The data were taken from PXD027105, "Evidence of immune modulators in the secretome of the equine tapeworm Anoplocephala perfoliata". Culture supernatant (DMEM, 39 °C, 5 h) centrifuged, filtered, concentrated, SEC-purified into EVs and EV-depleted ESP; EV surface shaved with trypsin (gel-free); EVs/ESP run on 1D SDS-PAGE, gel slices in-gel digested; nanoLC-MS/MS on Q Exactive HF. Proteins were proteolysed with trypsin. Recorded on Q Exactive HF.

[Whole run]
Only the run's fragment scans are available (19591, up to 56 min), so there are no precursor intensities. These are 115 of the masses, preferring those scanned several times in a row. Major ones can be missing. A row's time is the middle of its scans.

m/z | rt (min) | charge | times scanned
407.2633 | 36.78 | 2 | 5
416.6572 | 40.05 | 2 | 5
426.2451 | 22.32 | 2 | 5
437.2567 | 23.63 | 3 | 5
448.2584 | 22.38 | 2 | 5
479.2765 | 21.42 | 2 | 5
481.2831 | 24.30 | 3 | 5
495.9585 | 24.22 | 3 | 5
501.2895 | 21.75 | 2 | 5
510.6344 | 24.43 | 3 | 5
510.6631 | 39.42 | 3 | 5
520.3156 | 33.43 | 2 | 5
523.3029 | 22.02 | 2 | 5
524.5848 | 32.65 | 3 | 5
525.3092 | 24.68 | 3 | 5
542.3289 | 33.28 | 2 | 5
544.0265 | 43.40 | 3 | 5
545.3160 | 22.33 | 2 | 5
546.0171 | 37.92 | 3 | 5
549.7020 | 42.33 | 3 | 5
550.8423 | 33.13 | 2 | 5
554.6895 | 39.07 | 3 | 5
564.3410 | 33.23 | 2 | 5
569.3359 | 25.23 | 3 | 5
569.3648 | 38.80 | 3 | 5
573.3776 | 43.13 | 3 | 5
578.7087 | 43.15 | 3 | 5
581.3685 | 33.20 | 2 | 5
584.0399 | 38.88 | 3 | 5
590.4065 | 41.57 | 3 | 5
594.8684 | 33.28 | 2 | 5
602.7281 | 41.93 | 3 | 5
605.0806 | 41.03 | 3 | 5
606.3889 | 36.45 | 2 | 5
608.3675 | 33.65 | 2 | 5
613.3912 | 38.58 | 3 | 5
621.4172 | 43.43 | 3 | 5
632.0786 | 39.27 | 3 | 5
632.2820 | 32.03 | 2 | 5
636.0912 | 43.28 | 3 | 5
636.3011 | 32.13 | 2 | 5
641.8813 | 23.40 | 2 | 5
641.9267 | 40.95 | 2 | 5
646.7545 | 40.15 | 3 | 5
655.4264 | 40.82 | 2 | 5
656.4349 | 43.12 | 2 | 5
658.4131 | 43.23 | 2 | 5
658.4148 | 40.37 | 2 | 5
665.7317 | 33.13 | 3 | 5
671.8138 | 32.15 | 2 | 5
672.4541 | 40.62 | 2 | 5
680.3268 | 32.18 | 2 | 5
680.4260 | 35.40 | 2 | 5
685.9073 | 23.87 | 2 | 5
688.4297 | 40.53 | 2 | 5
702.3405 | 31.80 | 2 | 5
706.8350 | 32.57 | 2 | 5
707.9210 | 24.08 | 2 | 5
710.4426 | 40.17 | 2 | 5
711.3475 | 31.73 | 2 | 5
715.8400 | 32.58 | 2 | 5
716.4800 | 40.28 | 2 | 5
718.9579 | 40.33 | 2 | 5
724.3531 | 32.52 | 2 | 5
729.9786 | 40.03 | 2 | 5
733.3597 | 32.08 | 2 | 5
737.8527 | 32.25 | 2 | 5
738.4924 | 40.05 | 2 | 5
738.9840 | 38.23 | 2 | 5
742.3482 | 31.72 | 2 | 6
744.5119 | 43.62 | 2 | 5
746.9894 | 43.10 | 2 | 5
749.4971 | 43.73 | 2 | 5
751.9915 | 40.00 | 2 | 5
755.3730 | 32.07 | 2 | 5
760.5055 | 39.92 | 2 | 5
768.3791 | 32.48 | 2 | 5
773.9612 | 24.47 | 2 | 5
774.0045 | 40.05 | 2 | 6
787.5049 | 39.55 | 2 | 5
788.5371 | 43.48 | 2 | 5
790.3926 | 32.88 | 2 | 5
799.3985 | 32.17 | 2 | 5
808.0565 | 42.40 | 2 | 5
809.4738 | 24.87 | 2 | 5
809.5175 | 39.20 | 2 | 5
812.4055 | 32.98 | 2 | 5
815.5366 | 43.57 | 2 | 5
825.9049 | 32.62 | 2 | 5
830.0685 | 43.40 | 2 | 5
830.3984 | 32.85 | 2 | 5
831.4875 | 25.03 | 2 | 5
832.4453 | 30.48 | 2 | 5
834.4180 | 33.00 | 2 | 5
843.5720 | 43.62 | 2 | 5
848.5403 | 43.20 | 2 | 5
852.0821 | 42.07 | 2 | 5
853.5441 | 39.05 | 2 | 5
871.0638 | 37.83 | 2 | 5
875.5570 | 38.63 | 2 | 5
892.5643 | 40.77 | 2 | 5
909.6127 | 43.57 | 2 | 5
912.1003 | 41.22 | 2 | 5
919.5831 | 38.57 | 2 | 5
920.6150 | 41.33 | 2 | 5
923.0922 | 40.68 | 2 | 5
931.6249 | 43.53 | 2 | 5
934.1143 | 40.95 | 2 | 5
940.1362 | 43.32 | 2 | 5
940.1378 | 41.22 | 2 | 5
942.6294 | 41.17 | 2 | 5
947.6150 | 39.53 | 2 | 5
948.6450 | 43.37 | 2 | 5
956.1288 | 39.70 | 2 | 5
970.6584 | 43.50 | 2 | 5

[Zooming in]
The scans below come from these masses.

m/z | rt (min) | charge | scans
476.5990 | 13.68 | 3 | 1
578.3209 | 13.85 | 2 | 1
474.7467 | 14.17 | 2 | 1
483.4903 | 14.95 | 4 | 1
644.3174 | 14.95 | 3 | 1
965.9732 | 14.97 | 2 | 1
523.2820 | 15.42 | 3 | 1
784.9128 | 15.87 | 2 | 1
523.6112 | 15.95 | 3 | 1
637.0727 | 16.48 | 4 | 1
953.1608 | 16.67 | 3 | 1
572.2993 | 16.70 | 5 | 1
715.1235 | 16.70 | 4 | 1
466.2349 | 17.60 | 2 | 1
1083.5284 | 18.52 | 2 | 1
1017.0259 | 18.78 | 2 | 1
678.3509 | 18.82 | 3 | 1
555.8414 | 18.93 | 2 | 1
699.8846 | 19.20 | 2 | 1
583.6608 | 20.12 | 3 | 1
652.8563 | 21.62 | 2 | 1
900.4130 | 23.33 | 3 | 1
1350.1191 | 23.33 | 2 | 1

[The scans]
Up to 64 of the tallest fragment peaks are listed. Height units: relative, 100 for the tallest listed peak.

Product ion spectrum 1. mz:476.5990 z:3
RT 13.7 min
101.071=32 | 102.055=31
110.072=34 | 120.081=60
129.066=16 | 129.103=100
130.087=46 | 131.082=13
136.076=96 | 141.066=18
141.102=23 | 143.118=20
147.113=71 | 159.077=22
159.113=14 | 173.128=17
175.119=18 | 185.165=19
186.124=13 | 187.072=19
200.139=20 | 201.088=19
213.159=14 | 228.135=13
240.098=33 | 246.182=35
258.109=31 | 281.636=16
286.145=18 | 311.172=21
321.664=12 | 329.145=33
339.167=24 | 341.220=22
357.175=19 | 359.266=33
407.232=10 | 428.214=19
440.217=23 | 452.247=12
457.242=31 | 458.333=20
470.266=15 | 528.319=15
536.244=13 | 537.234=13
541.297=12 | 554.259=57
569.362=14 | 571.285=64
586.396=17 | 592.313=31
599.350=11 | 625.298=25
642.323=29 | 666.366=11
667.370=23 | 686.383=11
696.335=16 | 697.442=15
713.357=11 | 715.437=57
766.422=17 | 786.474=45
Assignment: KAEQNAAEQVLVK
Match probability: 0.99
Interpreted peaks:
101.071,imm(Q)
102.055,imm(E)
129.103,y1-H2O
130.087,y1-NH3
147.113,y1
185.165,int. VL-CO
200.139,b2
201.088,int. AE
213.159,int. VL
228.135,int. QV
240.098,int. EQ-H2O
246.182,y2
258.109,int. EQ
286.145,b5++
311.172,b3-H2O
321.664,b6++
329.145,int. AEQ
339.167,int. EQV-H2O
341.220,int. QVL
357.175,int. EQV
359.266,y3
428.214,int. AEQV
440.217,b4-NH3
457.242,b4
458.333,y4
470.266,int. EQVL
554.259,b5-NH3
569.362,y5-NH3
571.285,b5
586.396,y5
625.298,b6-NH3
642.323,b6
696.335,b7-NH3
713.357,b7
715.437,y6
786.474,y7

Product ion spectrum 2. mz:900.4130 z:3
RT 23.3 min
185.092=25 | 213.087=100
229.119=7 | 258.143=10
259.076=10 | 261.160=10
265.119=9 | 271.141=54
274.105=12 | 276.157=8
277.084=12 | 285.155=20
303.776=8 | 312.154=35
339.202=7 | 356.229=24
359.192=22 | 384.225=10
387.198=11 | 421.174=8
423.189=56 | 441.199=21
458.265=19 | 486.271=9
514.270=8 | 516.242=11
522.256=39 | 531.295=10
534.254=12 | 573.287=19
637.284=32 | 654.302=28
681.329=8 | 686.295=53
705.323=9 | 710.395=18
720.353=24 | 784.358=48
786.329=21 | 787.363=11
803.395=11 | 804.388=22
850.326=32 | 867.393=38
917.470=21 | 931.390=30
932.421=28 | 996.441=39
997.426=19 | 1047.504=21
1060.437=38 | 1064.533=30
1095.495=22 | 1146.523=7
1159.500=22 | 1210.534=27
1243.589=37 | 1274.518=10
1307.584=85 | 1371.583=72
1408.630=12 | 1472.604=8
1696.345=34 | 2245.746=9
Assignment: VGNLFSADLFYTPDVEM[Oxidation]FDVM[Oxidation]EK
Match probability: 0.99
Interpreted peaks:
185.092,int. PD-CO
213.087,int. PD
229.119,int. DL
258.143,y2-H2O
259.076,int. EM[Oxidation]-H2O
261.160,int. LF
265.119,int. YT
271.141,b3
274.105,int. SAD
276.157,y2
277.084,int. EM[Oxidation]
285.155,int. GNL
312.154,int. PDV
356.229,a4
359.192,y3-CH4SO
384.225,b4
421.174,int. FSAD
423.189,y3
441.199,int. PDVE
514.270,b5-NH3
522.256,y4
531.295,b5
573.287,y5-CH4SO
637.284,y5
686.295,y11++
720.353,y6-CH4SO
784.358,y6
787.363,b8-NH3
804.388,b8
867.393,y22+++
917.470,b9
931.390,y7
997.426,y16-NH3++
1047.504,b10-NH3
1060.437,y8
1064.533,b10
1095.495,y9-CH4SO
1159.500,y9
1210.534,y10-CH4SO
1274.518,y10
1307.584,y11-CH4SO
1371.583,y11
1408.630,y12-CH4SO
1472.604,y12

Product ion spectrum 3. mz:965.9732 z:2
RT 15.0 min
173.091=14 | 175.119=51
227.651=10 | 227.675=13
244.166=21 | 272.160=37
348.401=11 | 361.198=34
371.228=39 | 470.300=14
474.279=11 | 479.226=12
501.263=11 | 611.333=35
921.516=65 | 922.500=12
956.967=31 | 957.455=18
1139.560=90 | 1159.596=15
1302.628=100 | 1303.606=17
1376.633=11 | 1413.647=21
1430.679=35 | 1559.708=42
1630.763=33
Assignment: KATAEQYGDEQVHIWR
Match probability: 0.99
Interpreted peaks:
173.091,int. AT
175.119,y1
361.198,y2
474.279,y3
501.263,b5
611.333,y4
956.967,prec-H2O++
957.455,prec-NH3++
1139.560,y9
1302.628,y10
1303.606,b12-NH3
1413.647,y11-NH3
1430.679,y11
1559.708,y12
1630.763,y13

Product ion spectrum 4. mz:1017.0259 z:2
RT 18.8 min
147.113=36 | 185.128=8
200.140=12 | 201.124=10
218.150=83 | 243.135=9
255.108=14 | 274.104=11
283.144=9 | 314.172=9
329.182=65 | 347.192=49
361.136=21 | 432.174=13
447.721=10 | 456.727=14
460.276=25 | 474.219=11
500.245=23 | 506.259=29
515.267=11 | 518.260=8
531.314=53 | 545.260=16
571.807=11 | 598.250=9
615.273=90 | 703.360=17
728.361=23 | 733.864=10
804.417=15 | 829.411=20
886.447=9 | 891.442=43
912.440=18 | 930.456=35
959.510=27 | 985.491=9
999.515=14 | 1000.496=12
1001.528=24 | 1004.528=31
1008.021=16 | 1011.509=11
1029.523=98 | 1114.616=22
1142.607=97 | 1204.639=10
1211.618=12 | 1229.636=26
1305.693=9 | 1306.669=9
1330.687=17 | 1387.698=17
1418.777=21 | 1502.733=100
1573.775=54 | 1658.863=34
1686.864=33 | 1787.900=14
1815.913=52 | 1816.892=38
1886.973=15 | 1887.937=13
Assignment: DRVEDITTVISAGDTIEAK
Match probability: 0.99
Interpreted peaks:
147.113,y1
200.140,y2-H2O
201.124,y2-NH3
218.150,y2
243.135,int. IE
255.108,b2-NH3
274.104,int. GDT
314.172,int. IEA
329.182,y3-H2O
347.192,y3
460.276,y4
500.245,b4
506.259,b9-H2O++
515.267,b9++
571.807,b10++
598.250,b5-NH3
615.273,b5
728.361,b6
804.417,y8
829.411,b7
891.442,y9
912.440,b8-H2O
930.456,b8
959.510,y18++
1001.528,a9
1004.528,y10
1008.021,prec-H2O++
1011.509,b9-H2O
1029.523,b9
1114.616,a10
1142.607,b10
1204.639,y12
1211.618,b11-H2O
1229.636,b11
1305.693,y13
1418.777,y14
1573.775,b15
1658.863,a16
1686.864,b16
1787.900,a17
1815.913,b17

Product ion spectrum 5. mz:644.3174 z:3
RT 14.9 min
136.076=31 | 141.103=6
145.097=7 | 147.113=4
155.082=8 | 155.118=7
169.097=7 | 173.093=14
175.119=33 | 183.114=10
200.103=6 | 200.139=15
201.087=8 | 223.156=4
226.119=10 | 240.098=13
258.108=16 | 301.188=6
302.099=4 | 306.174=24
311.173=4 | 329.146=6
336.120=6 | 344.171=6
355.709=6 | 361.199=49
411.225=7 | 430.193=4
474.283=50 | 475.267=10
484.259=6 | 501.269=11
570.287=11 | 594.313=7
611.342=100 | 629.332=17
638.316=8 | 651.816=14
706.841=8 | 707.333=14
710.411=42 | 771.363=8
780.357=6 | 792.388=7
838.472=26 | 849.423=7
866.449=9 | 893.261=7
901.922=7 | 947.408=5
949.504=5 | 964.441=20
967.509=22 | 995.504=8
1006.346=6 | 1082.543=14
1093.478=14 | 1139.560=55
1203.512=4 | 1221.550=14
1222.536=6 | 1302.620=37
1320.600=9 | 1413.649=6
Same neutral mass as scan 3, at another charge and at about the same time. Recurring here: that scan's b5, y1, y2, y3, y4, y9 and y10.
Assignment: KATAEQYGDEQVHIWR
Match probability: 0.99
Interpreted peaks:
136.076,imm(Y)
145.097,int. AT-CO
155.082,int. AT-H2O
173.093,int. AT
175.119,y1
183.114,b2-NH3
200.139,b2
201.087,int. AE
240.098,int. EQ-H2O
258.108,int. EQ
301.188,b3
302.099,int. GDE
306.174,y4++
329.146,int. AEQ
336.120,int. YGD
344.171,y2-NH3
355.709,y5++
361.199,y2
411.225,y6-NH3++
430.193,int. TAEQ
474.283,y3
484.259,y7++
501.269,b5
570.287,y9++
594.313,y4-NH3
611.342,y4
629.332,b6
638.316,prec-H2O+++
651.816,y10++
706.841,y11-H2O++
707.333,y11-NH3++
710.411,y5
771.363,y12-H2O++
780.357,y12++
792.388,b7
838.472,y6
849.423,b8
901.922,y15++
947.408,b9-NH3
949.504,y7-H2O
964.441,b9
967.509,y7
1082.543,y8
1093.478,b10
1139.560,y9
1203.512,b11-H2O
1221.550,b11
1302.620,y10
1320.600,b12
1413.649,y11-NH3

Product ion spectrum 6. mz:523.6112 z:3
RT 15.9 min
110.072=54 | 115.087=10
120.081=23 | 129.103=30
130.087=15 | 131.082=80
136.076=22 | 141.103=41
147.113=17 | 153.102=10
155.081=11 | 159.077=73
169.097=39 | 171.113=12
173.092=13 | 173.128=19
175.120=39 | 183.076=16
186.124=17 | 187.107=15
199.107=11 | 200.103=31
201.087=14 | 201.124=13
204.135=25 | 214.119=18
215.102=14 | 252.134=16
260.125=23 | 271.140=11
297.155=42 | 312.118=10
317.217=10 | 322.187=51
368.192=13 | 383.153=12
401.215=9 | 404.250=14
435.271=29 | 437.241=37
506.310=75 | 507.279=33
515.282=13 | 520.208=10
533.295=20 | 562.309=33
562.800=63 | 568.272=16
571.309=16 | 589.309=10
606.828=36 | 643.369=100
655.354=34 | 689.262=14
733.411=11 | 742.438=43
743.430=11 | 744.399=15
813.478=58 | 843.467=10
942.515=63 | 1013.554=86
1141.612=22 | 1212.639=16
Assignment: SATPAQAQ[Deamidated]AVHAFIR
Match probability: 0.99
Interpreted peaks:
110.072,imm(H)
120.081,imm(F)
131.082,a2
141.103,int. PA-CO
155.081,int. AT-H2O
159.077,b2
169.097,int. PA
171.113,int. AV
173.092,int. AT
175.120,y1
199.107,int. TP
200.103,int. AQ
201.087,int. AQ[Deamidated]
260.125,b3
271.140,int. AQA
297.155,int. PAQ
322.187,y5++
368.192,int. PAQA
435.271,y3
437.241,y12+++
506.310,y4
507.279,y9++
562.800,y10-NH3++
568.272,int. PAQAQ[Deamidated]A
571.309,y10++
606.828,y11++
643.369,y5
655.354,y12++
742.438,y6
813.478,y7
942.515,y8
1013.554,y9
1141.612,y10
1212.639,y11

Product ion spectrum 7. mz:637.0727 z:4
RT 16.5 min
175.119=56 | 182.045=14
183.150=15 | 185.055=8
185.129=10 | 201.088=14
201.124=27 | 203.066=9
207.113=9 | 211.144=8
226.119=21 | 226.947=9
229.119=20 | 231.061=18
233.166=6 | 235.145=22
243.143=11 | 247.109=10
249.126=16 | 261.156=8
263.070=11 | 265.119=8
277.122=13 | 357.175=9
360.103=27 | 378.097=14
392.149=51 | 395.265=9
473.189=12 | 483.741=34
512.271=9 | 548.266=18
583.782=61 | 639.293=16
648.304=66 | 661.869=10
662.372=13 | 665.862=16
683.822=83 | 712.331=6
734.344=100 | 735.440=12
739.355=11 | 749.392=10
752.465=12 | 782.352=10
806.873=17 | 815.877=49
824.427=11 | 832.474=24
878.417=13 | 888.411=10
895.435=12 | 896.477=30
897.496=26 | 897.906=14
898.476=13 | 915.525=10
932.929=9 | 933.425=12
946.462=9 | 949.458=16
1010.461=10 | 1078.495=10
Assignment: QTKPLIAYYTAEAEAGNTRYER
Match probability: 0.99
Interpreted peaks:
175.119,y1
183.150,int. PL-CO
185.129,int. IA
201.088,int. AE
211.144,int. PL
247.109,int. YT-H2O
265.119,int. YT
395.265,int. PLIA
483.741,y8++
548.266,y9++
583.782,y10++
639.293,y11-H2O++
648.304,y11++
683.822,y12++
734.344,y13++
735.440,b7-NH3
752.465,b7
806.873,y14-H2O++
815.877,y14++
878.417,y7-NH3
888.411,y15-H2O++
895.435,y7
915.525,b8
932.929,y16++
933.425,y16++ isotope
949.458,y8-NH3
1078.495,y9-NH3

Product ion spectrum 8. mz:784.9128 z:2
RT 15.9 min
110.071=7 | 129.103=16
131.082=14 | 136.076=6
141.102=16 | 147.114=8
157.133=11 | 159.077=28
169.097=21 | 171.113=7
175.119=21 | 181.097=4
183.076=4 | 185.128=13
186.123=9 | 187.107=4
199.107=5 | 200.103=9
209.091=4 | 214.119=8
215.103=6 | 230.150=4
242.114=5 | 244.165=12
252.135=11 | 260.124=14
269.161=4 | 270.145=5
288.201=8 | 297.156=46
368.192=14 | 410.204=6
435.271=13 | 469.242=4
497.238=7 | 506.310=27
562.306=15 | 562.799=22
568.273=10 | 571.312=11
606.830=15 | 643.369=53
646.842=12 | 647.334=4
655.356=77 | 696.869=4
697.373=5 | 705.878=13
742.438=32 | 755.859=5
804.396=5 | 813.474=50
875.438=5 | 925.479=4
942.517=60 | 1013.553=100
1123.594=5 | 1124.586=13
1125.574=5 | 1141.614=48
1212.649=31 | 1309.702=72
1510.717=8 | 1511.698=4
Same neutral mass as scan 6, in a different charge state and at about the same time. The peaks in common include that scan's y7, y8, y9, y10, y10++, y11, y11++ and y12++.
Assignment: SATPAQAQ[Deamidated]AVHAFIR
Match probability: 0.99
Interpreted peaks:
110.071,imm(H)
131.082,a2
141.102,int. PA-CO
159.077,b2
169.097,int. PA
171.113,int. AV
175.119,y1
181.097,int. TP-H2O
199.107,int. TP
200.103,int. AQ
242.114,b3-H2O
252.135,int. ATP-H2O
260.124,b3
270.145,int. ATP
288.201,y2
297.156,int. PAQ
368.192,int. PAQA
410.204,b5-H2O
435.271,y3
497.238,int. PAQAQ[Deamidated]
506.310,y4
562.799,y10-NH3++
568.273,int. PAQAQ[Deamidated]A
571.312,y10++
606.830,y11++
643.369,y5
646.842,y12-NH3++
655.356,y12++
696.869,y13-H2O++
697.373,y13-NH3++
705.878,y13++
742.438,y6
813.474,y7
942.517,y8
1013.553,y9
1124.586,y10-NH3
1141.614,y10
1212.649,y11
1309.702,y12

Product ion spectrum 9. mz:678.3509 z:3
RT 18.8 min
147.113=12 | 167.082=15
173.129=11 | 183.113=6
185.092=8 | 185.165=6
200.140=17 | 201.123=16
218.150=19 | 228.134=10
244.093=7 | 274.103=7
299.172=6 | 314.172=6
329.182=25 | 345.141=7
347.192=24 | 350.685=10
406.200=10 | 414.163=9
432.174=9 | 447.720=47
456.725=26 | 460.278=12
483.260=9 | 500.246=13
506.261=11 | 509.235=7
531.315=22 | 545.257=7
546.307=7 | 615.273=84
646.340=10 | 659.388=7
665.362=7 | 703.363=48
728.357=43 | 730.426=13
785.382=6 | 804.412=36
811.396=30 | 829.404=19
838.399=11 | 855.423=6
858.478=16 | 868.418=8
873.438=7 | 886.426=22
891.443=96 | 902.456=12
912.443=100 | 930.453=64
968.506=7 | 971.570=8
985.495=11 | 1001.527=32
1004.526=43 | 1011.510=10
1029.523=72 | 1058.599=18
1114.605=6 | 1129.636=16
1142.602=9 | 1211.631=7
The same neutral mass as scan 4, in a different charge state and at about the same time. Recurring here: scan 4's b10, y1, y2, y3, y4, y8, y9 and y10.
Assignment: DRVEDITTVISAGDTIEAK
Match probability: 0.99
Interpreted peaks:
147.113,y1
200.140,y2-H2O
201.123,y2-NH3
218.150,y2
244.093,int. AGD
274.103,int. GDT
314.172,int. IEA
329.182,y3-H2O
345.141,int. AGDT
347.192,y3
406.200,b7-H2O++
456.725,b8-H2O++
460.278,y4
500.246,b4
506.261,b9-H2O++
615.273,b5
728.357,b6
804.412,y8
811.396,b7-H2O
829.404,b7
873.438,y9-H2O
891.443,y9
902.456,a8
912.443,b8-H2O
930.453,b8
1001.527,a9
1004.526,y10
1011.510,b9-H2O
1029.523,b9
1114.605,a10
1142.602,b10
1211.631,b11-H2O

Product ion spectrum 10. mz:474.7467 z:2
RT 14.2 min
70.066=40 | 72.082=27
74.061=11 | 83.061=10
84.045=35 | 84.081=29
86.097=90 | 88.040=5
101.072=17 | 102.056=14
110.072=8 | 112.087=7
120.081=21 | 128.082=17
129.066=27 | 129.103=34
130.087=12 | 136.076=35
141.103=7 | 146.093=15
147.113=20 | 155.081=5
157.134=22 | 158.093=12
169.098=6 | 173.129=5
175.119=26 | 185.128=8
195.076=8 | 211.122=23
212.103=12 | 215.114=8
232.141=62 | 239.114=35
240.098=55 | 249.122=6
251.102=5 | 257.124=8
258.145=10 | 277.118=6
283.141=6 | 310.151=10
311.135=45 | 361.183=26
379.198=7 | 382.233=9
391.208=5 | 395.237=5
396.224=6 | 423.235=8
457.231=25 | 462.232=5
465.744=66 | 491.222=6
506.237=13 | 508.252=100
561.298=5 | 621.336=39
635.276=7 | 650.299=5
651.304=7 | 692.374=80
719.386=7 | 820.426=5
Assignment: QQAIFEGR
Match probability: 0.99
Interpreted peaks:
84.045,imm(E-H2O)
86.097,imm(L/I)
101.072,a1
102.056,imm(E)
112.087,imm(R-NH3)
120.081,imm(F)
157.134,int. AI-CO
158.093,y1-NH3
175.119,y1
185.128,int. AI
215.114,y2-NH3
232.141,y2
239.114,b2-H2O
240.098,b2-NH3
249.122,int. FE-CO
257.124,b2
277.118,int. FE
310.151,b3-H2O
311.135,b3-NH3
361.183,y3
423.235,b4-H2O
465.744,prec-H2O++
491.222,y4-NH3
508.252,y4
621.336,y5
692.374,y6
820.426,y7

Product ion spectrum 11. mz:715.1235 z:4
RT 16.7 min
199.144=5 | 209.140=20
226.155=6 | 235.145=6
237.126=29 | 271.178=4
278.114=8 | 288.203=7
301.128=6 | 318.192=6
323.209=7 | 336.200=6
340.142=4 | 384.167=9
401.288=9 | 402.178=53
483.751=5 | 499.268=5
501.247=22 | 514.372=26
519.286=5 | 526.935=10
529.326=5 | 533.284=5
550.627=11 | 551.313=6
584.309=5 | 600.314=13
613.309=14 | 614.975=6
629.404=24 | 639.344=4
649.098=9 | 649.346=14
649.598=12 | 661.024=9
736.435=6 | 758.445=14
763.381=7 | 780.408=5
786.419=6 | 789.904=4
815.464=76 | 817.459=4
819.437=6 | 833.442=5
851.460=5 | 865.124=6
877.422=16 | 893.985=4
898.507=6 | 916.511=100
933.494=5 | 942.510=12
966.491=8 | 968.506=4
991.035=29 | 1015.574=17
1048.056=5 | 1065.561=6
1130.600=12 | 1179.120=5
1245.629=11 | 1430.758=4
Assignment: TYHVVYNPPKVEGKDDVTGEDLIIR
Match probability: 0.99
Interpreted peaks:
199.144,int. VV
226.155,int. PK
237.126,a2
271.178,y2-NH3
278.114,int. YN
288.203,y2
301.128,int. YH
323.209,int. PPK
336.200,int. HVV
384.167,b3-H2O
401.288,y3
402.178,b3
499.268,int. YHVV
501.247,b4
514.372,y4
600.314,b5
614.975,b16+++
629.404,y5
649.098,y23++++
649.346,y23++++ isotope
649.598,y23++++ 2nd isotope
661.024,y18+++
758.445,y6
763.381,b6
780.408,y14++
786.419,y21+++
815.464,y7
819.437,y22+++
865.124,y23+++
877.422,b7
893.985,y16++
898.507,y8-H2O
916.511,y8
933.494,y17-H2O++
942.510,y17++
991.035,y18++
1015.574,y9
1048.056,y19++
1130.600,y10
1179.120,y21++
1245.629,y11
1430.758,y13

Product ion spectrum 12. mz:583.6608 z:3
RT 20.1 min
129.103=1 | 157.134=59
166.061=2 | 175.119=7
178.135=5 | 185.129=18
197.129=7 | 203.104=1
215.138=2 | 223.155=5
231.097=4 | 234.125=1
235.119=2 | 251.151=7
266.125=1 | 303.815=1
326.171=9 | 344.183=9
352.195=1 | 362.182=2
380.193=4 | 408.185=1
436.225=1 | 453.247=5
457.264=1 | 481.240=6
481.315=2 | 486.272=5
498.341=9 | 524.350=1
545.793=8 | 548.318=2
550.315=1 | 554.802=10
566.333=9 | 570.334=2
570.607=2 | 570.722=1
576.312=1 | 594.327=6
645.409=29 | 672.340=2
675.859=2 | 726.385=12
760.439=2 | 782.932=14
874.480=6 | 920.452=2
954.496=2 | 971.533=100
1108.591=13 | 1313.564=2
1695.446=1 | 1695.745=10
Assignment: AILTELHPNDFPLLR
Match probability: 0.90
Not ruled out: ALLTELHPNDFPLLR [0.05]
Interpreted peaks, assuming the first:
157.134,a2
175.119,y1
185.129,b2
197.129,int. LT-H2O
203.104,int. TE-CO
215.138,int. LT
223.155,int. LH-CO
231.097,int. TE
235.119,int. HP
251.151,int. LH
326.171,int. LTE-H2O
344.183,int. LTE
362.182,int. ELH-H2O
380.193,int. ELH
457.264,int. ILTE
481.240,int. TELH
481.315,y4-NH3
486.272,y8++
498.341,y4
545.793,y9-H2O++
554.802,y9++
645.409,y5
675.859,y11++
726.385,y12++
760.439,y6
782.932,y13++
874.480,y7
971.533,y8
1108.591,y9

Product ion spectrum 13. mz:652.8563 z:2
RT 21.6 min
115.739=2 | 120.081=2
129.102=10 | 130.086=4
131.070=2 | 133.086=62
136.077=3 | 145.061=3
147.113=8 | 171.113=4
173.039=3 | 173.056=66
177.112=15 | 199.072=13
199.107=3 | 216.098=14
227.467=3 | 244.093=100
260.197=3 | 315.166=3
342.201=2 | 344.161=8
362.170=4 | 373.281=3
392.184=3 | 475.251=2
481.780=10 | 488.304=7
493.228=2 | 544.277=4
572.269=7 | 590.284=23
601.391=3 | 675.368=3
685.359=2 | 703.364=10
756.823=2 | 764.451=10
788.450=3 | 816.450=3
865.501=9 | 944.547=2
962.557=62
Assignment: DGAVPTYLDLLK
Match probability: 0.99
Interpreted peaks:
129.102,y1-H2O
130.086,y1-NH3
136.077,imm(Y)
145.061,a2
147.113,y1
171.113,int. AV
173.056,b2
199.107,int. PT
216.098,a3
244.093,b3
260.197,y2
342.201,int. LDL
344.161,int. PTY-H2O
362.170,int. PTY
373.281,y3
392.184,int. YLD
475.251,int. PTYL
481.780,y8++
488.304,y4
493.228,int. TYLD
590.284,int. PTYLD
601.391,y5
703.364,int. PTYLDL
764.451,y6
865.501,y7
944.547,y8-H2O
962.557,y8

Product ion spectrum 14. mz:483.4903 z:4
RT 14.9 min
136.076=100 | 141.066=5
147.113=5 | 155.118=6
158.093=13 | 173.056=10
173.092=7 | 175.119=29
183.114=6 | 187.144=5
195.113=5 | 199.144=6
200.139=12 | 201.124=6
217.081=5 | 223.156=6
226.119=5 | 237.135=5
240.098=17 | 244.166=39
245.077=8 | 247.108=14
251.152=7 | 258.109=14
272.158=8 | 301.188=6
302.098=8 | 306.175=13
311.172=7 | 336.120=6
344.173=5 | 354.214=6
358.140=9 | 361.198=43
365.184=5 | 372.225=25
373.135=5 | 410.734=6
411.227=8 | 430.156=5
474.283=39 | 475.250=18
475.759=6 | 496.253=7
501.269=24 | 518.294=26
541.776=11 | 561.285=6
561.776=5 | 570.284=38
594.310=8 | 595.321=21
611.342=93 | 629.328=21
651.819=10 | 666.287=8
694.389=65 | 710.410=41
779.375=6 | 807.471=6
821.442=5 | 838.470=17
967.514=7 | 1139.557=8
The same neutral mass as scan 3, at another charge and at about the same time. The peaks in common include that scan's b5, y1, y2, y3, y4 and y9.
Assignment: KATAEQYGDEQVHIWR
Match probability: 0.99
Interpreted peaks:
136.076,imm(Y)
158.093,y1-NH3
173.056,int. GD
173.092,int. AT
175.119,y1
183.114,b2-NH3
200.139,b2
217.081,int. DE-CO
223.156,int. HI-CO
237.135,int. VH
240.098,int. EQ-H2O
245.077,int. DE
251.152,int. HI
258.109,int. EQ
301.188,b3
302.098,int. GDE
306.175,y4++
336.120,int. YGD
344.173,y2-NH3
354.214,b4-H2O
361.198,y2
372.225,b4
373.135,int. DEQ
411.227,y6-NH3++
430.156,int. GDEQ
474.283,y3
475.250,y7-H2O++
501.269,b5
541.776,y8++
561.285,y9-H2O++
561.776,y9-NH3++
570.284,y9++
594.310,y4-NH3
611.342,y4
629.328,b6
651.819,y10++
710.410,y5
821.442,y6-NH3
838.470,y6
967.514,y7
1139.557,y9

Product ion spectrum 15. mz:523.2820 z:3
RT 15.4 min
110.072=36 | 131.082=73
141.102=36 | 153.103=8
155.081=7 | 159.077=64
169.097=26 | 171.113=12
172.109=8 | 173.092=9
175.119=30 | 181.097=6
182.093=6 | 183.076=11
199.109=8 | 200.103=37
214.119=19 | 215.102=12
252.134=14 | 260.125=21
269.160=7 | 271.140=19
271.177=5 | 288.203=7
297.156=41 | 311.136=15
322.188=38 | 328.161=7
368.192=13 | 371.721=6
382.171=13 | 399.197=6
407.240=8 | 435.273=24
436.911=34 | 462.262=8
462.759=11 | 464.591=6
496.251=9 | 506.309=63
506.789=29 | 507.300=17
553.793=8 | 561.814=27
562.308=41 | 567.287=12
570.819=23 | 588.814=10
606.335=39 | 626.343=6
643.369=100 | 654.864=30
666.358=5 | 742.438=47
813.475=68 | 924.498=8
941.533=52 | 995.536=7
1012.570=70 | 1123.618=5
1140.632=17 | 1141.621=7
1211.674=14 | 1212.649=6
Against scan 8, the neutral mass is about 0.99 Da lighter. Shared peaks include that scan's b3, y1, y2, y3, y4, y5, y6 and y7. Moved by the same mass, divided by the ion's charge: that scan's y8 to 941.533, y9 to 1012.570, y10 to 1140.632, y10++ to 570.819, y11 to 1211.674.
Assignment: SATPAQAQAVHAFIR
Match probability: 0.99
Interpreted peaks:
110.072,imm(H)
131.082,a2
141.102,int. PA-CO
155.081,int. AT-H2O
159.077,b2
169.097,int. PA
171.113,int. AV
172.109,int. AQ-CO
173.092,int. AT
175.119,y1
181.097,int. TP-H2O
199.109,int. TP
200.103,int. AQ
260.125,b3
271.140,int. AQA
271.177,y2-NH3
288.203,y2
297.156,int. PAQ
322.188,y5++
328.161,int. QAQ
368.192,int. PAQA
371.721,y6++
399.197,int. AQAQ
407.240,y7++
435.273,y3
436.911,y12+++
462.759,y8-NH3++
496.251,int. PAQAQ
506.309,y4
506.789,y9++
562.308,y10-NH3++
567.287,b12++
570.819,y10++
606.335,y11++
626.343,y5-NH3
643.369,y5
654.864,y12++
742.438,y6
813.475,y7
924.498,y8-NH3
941.533,y8
995.536,y9-NH3
1012.570,y9
1140.632,y10
1211.674,y11

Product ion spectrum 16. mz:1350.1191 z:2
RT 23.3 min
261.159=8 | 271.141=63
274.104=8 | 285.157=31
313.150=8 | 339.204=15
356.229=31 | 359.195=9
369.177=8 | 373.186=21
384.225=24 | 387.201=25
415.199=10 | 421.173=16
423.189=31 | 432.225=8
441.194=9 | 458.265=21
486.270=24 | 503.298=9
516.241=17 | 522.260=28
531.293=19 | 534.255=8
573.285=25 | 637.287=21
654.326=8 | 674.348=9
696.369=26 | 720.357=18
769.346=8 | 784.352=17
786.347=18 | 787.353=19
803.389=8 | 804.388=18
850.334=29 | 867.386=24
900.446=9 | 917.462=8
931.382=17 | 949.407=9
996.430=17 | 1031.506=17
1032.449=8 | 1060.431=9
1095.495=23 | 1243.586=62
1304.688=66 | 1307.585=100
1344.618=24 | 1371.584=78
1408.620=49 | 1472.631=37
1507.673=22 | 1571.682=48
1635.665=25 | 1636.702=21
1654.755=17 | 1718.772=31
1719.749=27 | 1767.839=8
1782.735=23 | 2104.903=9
The same neutral mass as scan 2, at another charge and at about the same time. Shared peaks include that scan's y3, y4, y5, y6, y7, y8, y11 and y12.
Assignment: VGNLFSADLFYTPDVEM[Oxidation]FDVM[Oxidation]EK
Match probability: 0.99
Interpreted peaks:
271.141,b3
274.104,int. SAD
285.157,int. GNL
356.229,a4
359.195,y3-CH4SO
384.225,b4
421.173,int. FSAD
423.189,y3
432.225,int. GNLF
503.298,a5
522.260,y4
531.293,b5
573.285,y5-CH4SO
637.287,y5
720.357,y6-CH4SO
784.352,y6
787.353,b8-NH3
804.388,b8
867.386,y7-CH4SO
900.446,b9-NH3
917.462,b9
931.382,y7
996.430,y8-CH4SO
1032.449,y17-H2O++
1060.431,y8
1095.495,y9-CH4SO
1307.585,y11-CH4SO
1371.584,y11
1472.631,y12
1718.772,y14-CH4SO
1782.735,y14

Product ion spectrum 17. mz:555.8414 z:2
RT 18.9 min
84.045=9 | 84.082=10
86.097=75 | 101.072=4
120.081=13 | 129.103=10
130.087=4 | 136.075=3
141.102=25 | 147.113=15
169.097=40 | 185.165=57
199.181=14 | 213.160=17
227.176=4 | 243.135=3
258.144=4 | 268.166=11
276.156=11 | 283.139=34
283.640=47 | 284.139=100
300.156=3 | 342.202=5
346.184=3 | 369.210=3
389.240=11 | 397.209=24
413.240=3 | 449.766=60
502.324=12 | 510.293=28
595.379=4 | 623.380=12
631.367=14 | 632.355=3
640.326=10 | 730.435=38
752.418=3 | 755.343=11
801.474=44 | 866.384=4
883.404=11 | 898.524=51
Assignment: VLPAVEILEK
Match probability: 0.99
Interpreted peaks:
84.045,imm(E-H2O)
84.082,imm(K-NH3)
86.097,imm(L/I)
129.103,y1-H2O
130.087,y1-NH3
141.102,int. PA-CO
147.113,y1
169.097,int. PA
185.165,a2
199.181,int. IL-CO
213.160,b2
227.176,int. IL
243.135,int. EI
258.144,y2-H2O
268.166,int. PAV
276.156,y2
300.156,int. AVE
342.202,int. VEI
389.240,y3
397.209,int. PAVE
413.240,int. AVEI
449.766,y8++
502.324,y4
510.293,int. PAVEI
623.380,int. PAVEIL
631.367,y5
730.435,y6
801.474,y7
898.524,y8

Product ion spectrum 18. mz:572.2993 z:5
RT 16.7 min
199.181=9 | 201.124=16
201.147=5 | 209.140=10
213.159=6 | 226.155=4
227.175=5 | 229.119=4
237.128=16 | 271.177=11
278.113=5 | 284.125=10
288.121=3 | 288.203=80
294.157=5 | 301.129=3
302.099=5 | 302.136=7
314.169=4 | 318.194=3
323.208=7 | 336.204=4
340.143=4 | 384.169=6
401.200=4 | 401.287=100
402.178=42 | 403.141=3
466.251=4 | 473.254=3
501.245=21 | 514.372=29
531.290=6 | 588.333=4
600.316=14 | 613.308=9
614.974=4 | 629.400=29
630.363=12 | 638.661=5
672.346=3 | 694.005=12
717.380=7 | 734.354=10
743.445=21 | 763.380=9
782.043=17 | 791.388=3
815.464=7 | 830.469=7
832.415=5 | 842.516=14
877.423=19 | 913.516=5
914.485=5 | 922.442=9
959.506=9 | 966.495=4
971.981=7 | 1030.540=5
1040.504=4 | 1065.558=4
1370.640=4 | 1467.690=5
Same neutral mass as scan 11, in a different charge state and at about the same time. Recurring here: that scan's b6, b7, b16+++, y2, y3, y4, y5 and y7.
Assignment: TYHVVYNPPKVEGKDDVTGEDLIIR
Match probability: 0.90
Interpreted peaks:
199.181,int. LI-CO
201.124,int. VT
201.147,y3++
226.155,int. PK
227.175,int. LI
229.119,int. VE
271.177,y2-NH3
278.113,int. YN
288.121,int. TGE
288.203,y2
301.129,int. YH
302.099,int. GED
323.208,int. PPK
336.204,int. HVV
384.169,b3-H2O
401.287,y3
402.178,b3
473.254,a4
501.245,b4
514.372,y4
600.316,b5
614.974,b16+++
629.400,y5
763.380,b6
782.043,b21+++
815.464,y7
877.423,b7

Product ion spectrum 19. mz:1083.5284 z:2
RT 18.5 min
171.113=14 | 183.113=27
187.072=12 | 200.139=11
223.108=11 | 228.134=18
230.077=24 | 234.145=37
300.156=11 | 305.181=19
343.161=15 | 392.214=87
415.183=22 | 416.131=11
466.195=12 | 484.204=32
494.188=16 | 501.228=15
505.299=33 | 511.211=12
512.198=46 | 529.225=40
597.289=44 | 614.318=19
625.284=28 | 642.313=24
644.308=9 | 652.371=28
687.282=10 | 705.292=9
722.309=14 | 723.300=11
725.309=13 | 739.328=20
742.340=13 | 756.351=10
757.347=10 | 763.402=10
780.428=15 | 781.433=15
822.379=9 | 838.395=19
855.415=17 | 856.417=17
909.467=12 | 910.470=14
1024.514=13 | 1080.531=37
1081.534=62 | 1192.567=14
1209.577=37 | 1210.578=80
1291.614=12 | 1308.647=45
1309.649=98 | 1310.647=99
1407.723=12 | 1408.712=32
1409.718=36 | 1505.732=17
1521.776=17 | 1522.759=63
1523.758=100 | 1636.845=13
Assignment: no confident match

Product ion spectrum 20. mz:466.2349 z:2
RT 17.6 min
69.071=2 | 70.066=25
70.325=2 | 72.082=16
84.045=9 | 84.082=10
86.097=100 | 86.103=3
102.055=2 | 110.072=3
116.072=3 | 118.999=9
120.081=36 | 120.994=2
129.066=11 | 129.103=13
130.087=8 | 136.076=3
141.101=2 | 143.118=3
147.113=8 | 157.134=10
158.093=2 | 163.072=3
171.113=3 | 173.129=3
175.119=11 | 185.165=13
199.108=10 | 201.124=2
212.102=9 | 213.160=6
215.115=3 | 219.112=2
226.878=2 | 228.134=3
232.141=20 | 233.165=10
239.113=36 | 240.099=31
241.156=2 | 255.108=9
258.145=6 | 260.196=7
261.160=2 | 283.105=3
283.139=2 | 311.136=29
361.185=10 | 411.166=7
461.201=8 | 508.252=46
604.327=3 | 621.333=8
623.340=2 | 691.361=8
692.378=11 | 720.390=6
Relative to scan 10, this peptide measures about 17.02 Da lighter. The peaks in common include that scan's y1, y2, y3, y4, y5 and y6. Shifted by that mass: that scan's b2 to 240.099.
Assignment: [Gln->pyro-Glu]-QQAIFEGR
Match probability: 0.90
Interpreted peaks:
84.045,a1
86.097,imm(L/I)
102.055,imm(E)
120.081,imm(F)
158.093,y1-NH3
175.119,y1
212.102,a2
215.115,y2-NH3
232.141,y2
233.165,int. IF-CO
240.099,b2
261.160,int. IF
283.139,a3
311.136,b3
361.185,y3
508.252,y4
621.333,y5
692.378,y6

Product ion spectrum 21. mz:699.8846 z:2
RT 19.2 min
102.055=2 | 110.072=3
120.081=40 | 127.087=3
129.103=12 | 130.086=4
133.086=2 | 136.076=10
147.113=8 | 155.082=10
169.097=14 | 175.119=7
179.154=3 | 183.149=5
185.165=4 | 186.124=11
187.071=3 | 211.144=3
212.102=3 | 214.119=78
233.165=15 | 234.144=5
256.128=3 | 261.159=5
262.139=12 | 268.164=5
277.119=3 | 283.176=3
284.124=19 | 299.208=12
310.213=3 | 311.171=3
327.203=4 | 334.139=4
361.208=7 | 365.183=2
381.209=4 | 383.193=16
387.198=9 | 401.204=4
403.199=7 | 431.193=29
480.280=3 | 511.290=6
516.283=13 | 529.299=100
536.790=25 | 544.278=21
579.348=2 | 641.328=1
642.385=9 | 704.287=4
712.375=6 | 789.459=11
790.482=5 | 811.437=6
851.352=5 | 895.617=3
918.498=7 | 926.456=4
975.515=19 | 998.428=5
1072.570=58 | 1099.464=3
Assignment: GGVIPGEFIPAVDK
Match probability: 0.99
Interpreted peaks:
102.055,imm(E)
120.081,imm(F)
127.087,int. PG-CO
129.103,y1-H2O
130.086,y1-NH3
147.113,y1
155.082,int. PG
169.097,int. PA
183.149,int. IP-CO
186.124,a3
187.071,int. GE
211.144,int. IP
214.119,b3
233.165,int. FI-CO
261.159,int. FI
262.139,y2
268.164,int. IPG
277.119,int. EF
284.124,int. PGE
299.208,a4
310.213,int. VIP
327.203,b4
334.139,int. GEF
361.208,y3
383.193,int. PAVD
431.193,int. PGEF
511.290,y5-H2O
529.299,y5
536.790,y10++
544.278,int. PGEFI
641.328,int. PGEFIP
642.385,y6
789.459,y7
918.498,y8
975.515,y9
1072.570,y10

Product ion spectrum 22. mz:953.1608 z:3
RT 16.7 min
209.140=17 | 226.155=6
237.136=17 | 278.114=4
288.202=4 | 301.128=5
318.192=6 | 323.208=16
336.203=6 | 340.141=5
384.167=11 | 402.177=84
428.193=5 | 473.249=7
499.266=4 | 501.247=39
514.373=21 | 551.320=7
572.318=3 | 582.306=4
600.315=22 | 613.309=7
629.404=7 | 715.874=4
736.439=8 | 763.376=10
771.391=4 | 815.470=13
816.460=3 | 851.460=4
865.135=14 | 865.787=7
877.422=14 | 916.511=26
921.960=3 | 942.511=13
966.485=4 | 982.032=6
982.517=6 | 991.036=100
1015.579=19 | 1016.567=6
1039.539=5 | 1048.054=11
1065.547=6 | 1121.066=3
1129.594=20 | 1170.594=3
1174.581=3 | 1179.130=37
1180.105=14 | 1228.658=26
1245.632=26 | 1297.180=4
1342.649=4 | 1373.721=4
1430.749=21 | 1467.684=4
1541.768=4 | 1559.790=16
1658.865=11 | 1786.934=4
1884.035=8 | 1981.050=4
The same neutral mass as scan 18, in a different charge state and at about the same time. The peaks in common include that scan's b4, b5, b6, b7, y2, y4, y5 and y7.
Assignment: TYHVVYNPPKVEGKDDVTGEDLIIR
Match probability: 0.99
Interpreted peaks:
209.140,int. HV-CO
226.155,int. PK
237.136,int. HV
278.114,int. YN
288.202,y2
301.128,int. YH
323.208,int. PPK
336.203,int. HVV
384.167,b3-H2O
402.177,b3
473.249,a4
499.266,int. YHVV
501.247,b4
514.373,y4
551.320,int. PPKVE
572.318,a5
582.306,b5-H2O
600.315,b5
629.404,y5
715.874,y13++
763.376,b6
771.391,y14-H2O++
815.470,y7
877.422,b7
916.511,y8
921.960,b16++
942.511,y17++
982.032,y18-H2O++
982.517,y18-NH3++
991.036,y18++
1015.579,y9
1039.539,y19-NH3++
1048.054,y19++
1121.066,y20-NH3++
1129.594,y20++
1170.594,y21-NH3++
1179.130,y21++
1228.658,y22++
1245.632,y11
1297.180,y23++
1373.721,y12
1430.749,y13
1541.768,y14-H2O
1559.790,y14
1658.865,y15
1786.934,y16
1884.035,y17
1981.050,y18

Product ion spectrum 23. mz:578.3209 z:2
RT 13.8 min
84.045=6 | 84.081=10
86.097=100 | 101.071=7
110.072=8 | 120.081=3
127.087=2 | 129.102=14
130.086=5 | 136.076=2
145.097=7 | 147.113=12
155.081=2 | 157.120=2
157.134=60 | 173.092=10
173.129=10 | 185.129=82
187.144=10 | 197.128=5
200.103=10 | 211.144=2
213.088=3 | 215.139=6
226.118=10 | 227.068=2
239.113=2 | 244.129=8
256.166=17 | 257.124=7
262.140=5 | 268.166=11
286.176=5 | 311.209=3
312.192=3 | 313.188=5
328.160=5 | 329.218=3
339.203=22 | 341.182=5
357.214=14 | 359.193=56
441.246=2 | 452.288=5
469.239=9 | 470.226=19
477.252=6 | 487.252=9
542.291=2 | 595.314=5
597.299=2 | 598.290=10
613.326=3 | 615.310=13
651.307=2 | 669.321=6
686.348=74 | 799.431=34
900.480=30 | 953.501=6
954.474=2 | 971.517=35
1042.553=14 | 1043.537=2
Assignment: LAATIAQQPDK
Match probability: 0.99
Interpreted peaks:
84.045,imm(Q-NH3)
84.081,imm(K-NH3)
86.097,imm(L/I)
101.071,imm(Q)
129.102,y1-H2O
130.086,y1-NH3
145.097,int. AT-CO
147.113,y1
155.081,int. AT-H2O
157.134,a2
173.092,int. AT
185.129,b2
187.144,int. TI-CO
197.128,int. TI-H2O
200.103,int. AQ
213.088,int. PD
215.139,int. TI
226.118,int. QP
244.129,y2-H2O
256.166,b3
257.124,int. QQ
262.140,y2
268.166,int. ATI-H2O
286.176,int. ATI
313.188,int. IAQ
328.160,int. AQQ
329.218,a4
339.203,b4-H2O
341.182,y3-H2O
357.214,b4
359.193,y3
441.246,int. IAQQ
452.288,b5-H2O
469.239,y4-H2O
470.226,y4-NH3
477.252,y9-H2O++
487.252,y4
597.299,y5-H2O
598.290,y5-NH3
615.310,y5
669.321,y6-NH3
686.348,y6
799.431,y7
900.480,y8
953.501,y9-H2O
971.517,y9
1042.553,y10

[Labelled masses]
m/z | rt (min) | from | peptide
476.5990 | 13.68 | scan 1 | KAEQNAAEQVLVK
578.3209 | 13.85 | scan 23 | LAATIAQQPDK
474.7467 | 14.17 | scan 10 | QQAIFEGR
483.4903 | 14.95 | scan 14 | KATAEQYGDEQVHIWR
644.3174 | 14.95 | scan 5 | KATAEQYGDEQVHIWR
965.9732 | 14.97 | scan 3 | KATAEQYGDEQVHIWR
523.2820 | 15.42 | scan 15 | SATPAQAQAVHAFIR
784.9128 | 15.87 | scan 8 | SATPAQAQ[Deamidated]AVHAFIR
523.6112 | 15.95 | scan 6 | SATPAQAQ[Deamidated]AVHAFIR
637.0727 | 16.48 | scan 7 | QTKPLIAYYTAEAEAGNTRYER
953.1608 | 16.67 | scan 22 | TYHVVYNPPKVEGKDDVTGEDLIIR
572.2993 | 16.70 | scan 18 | TYHVVYNPPKVEGKDDVTGEDLIIR
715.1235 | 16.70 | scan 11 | TYHVVYNPPKVEGKDDVTGEDLIIR
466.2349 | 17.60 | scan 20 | [Gln->pyro-Glu]-QQAIFEGR
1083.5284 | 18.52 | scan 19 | no label
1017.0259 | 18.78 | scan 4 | DRVEDITTVISAGDTIEAK
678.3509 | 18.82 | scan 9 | DRVEDITTVISAGDTIEAK
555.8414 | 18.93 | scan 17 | VLPAVEILEK
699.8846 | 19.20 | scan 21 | GGVIPGEFIPAVDK
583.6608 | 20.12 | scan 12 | AILTELHPNDFPLLR
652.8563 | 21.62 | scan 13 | DGAVPTYLDLLK
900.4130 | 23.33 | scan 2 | VGNLFSADLFYTPDVEM[Oxidation]FDVM[Oxidation]EK
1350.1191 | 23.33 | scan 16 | VGNLFSADLFYTPDVEM[Oxidation]FDVM[Oxidation]EK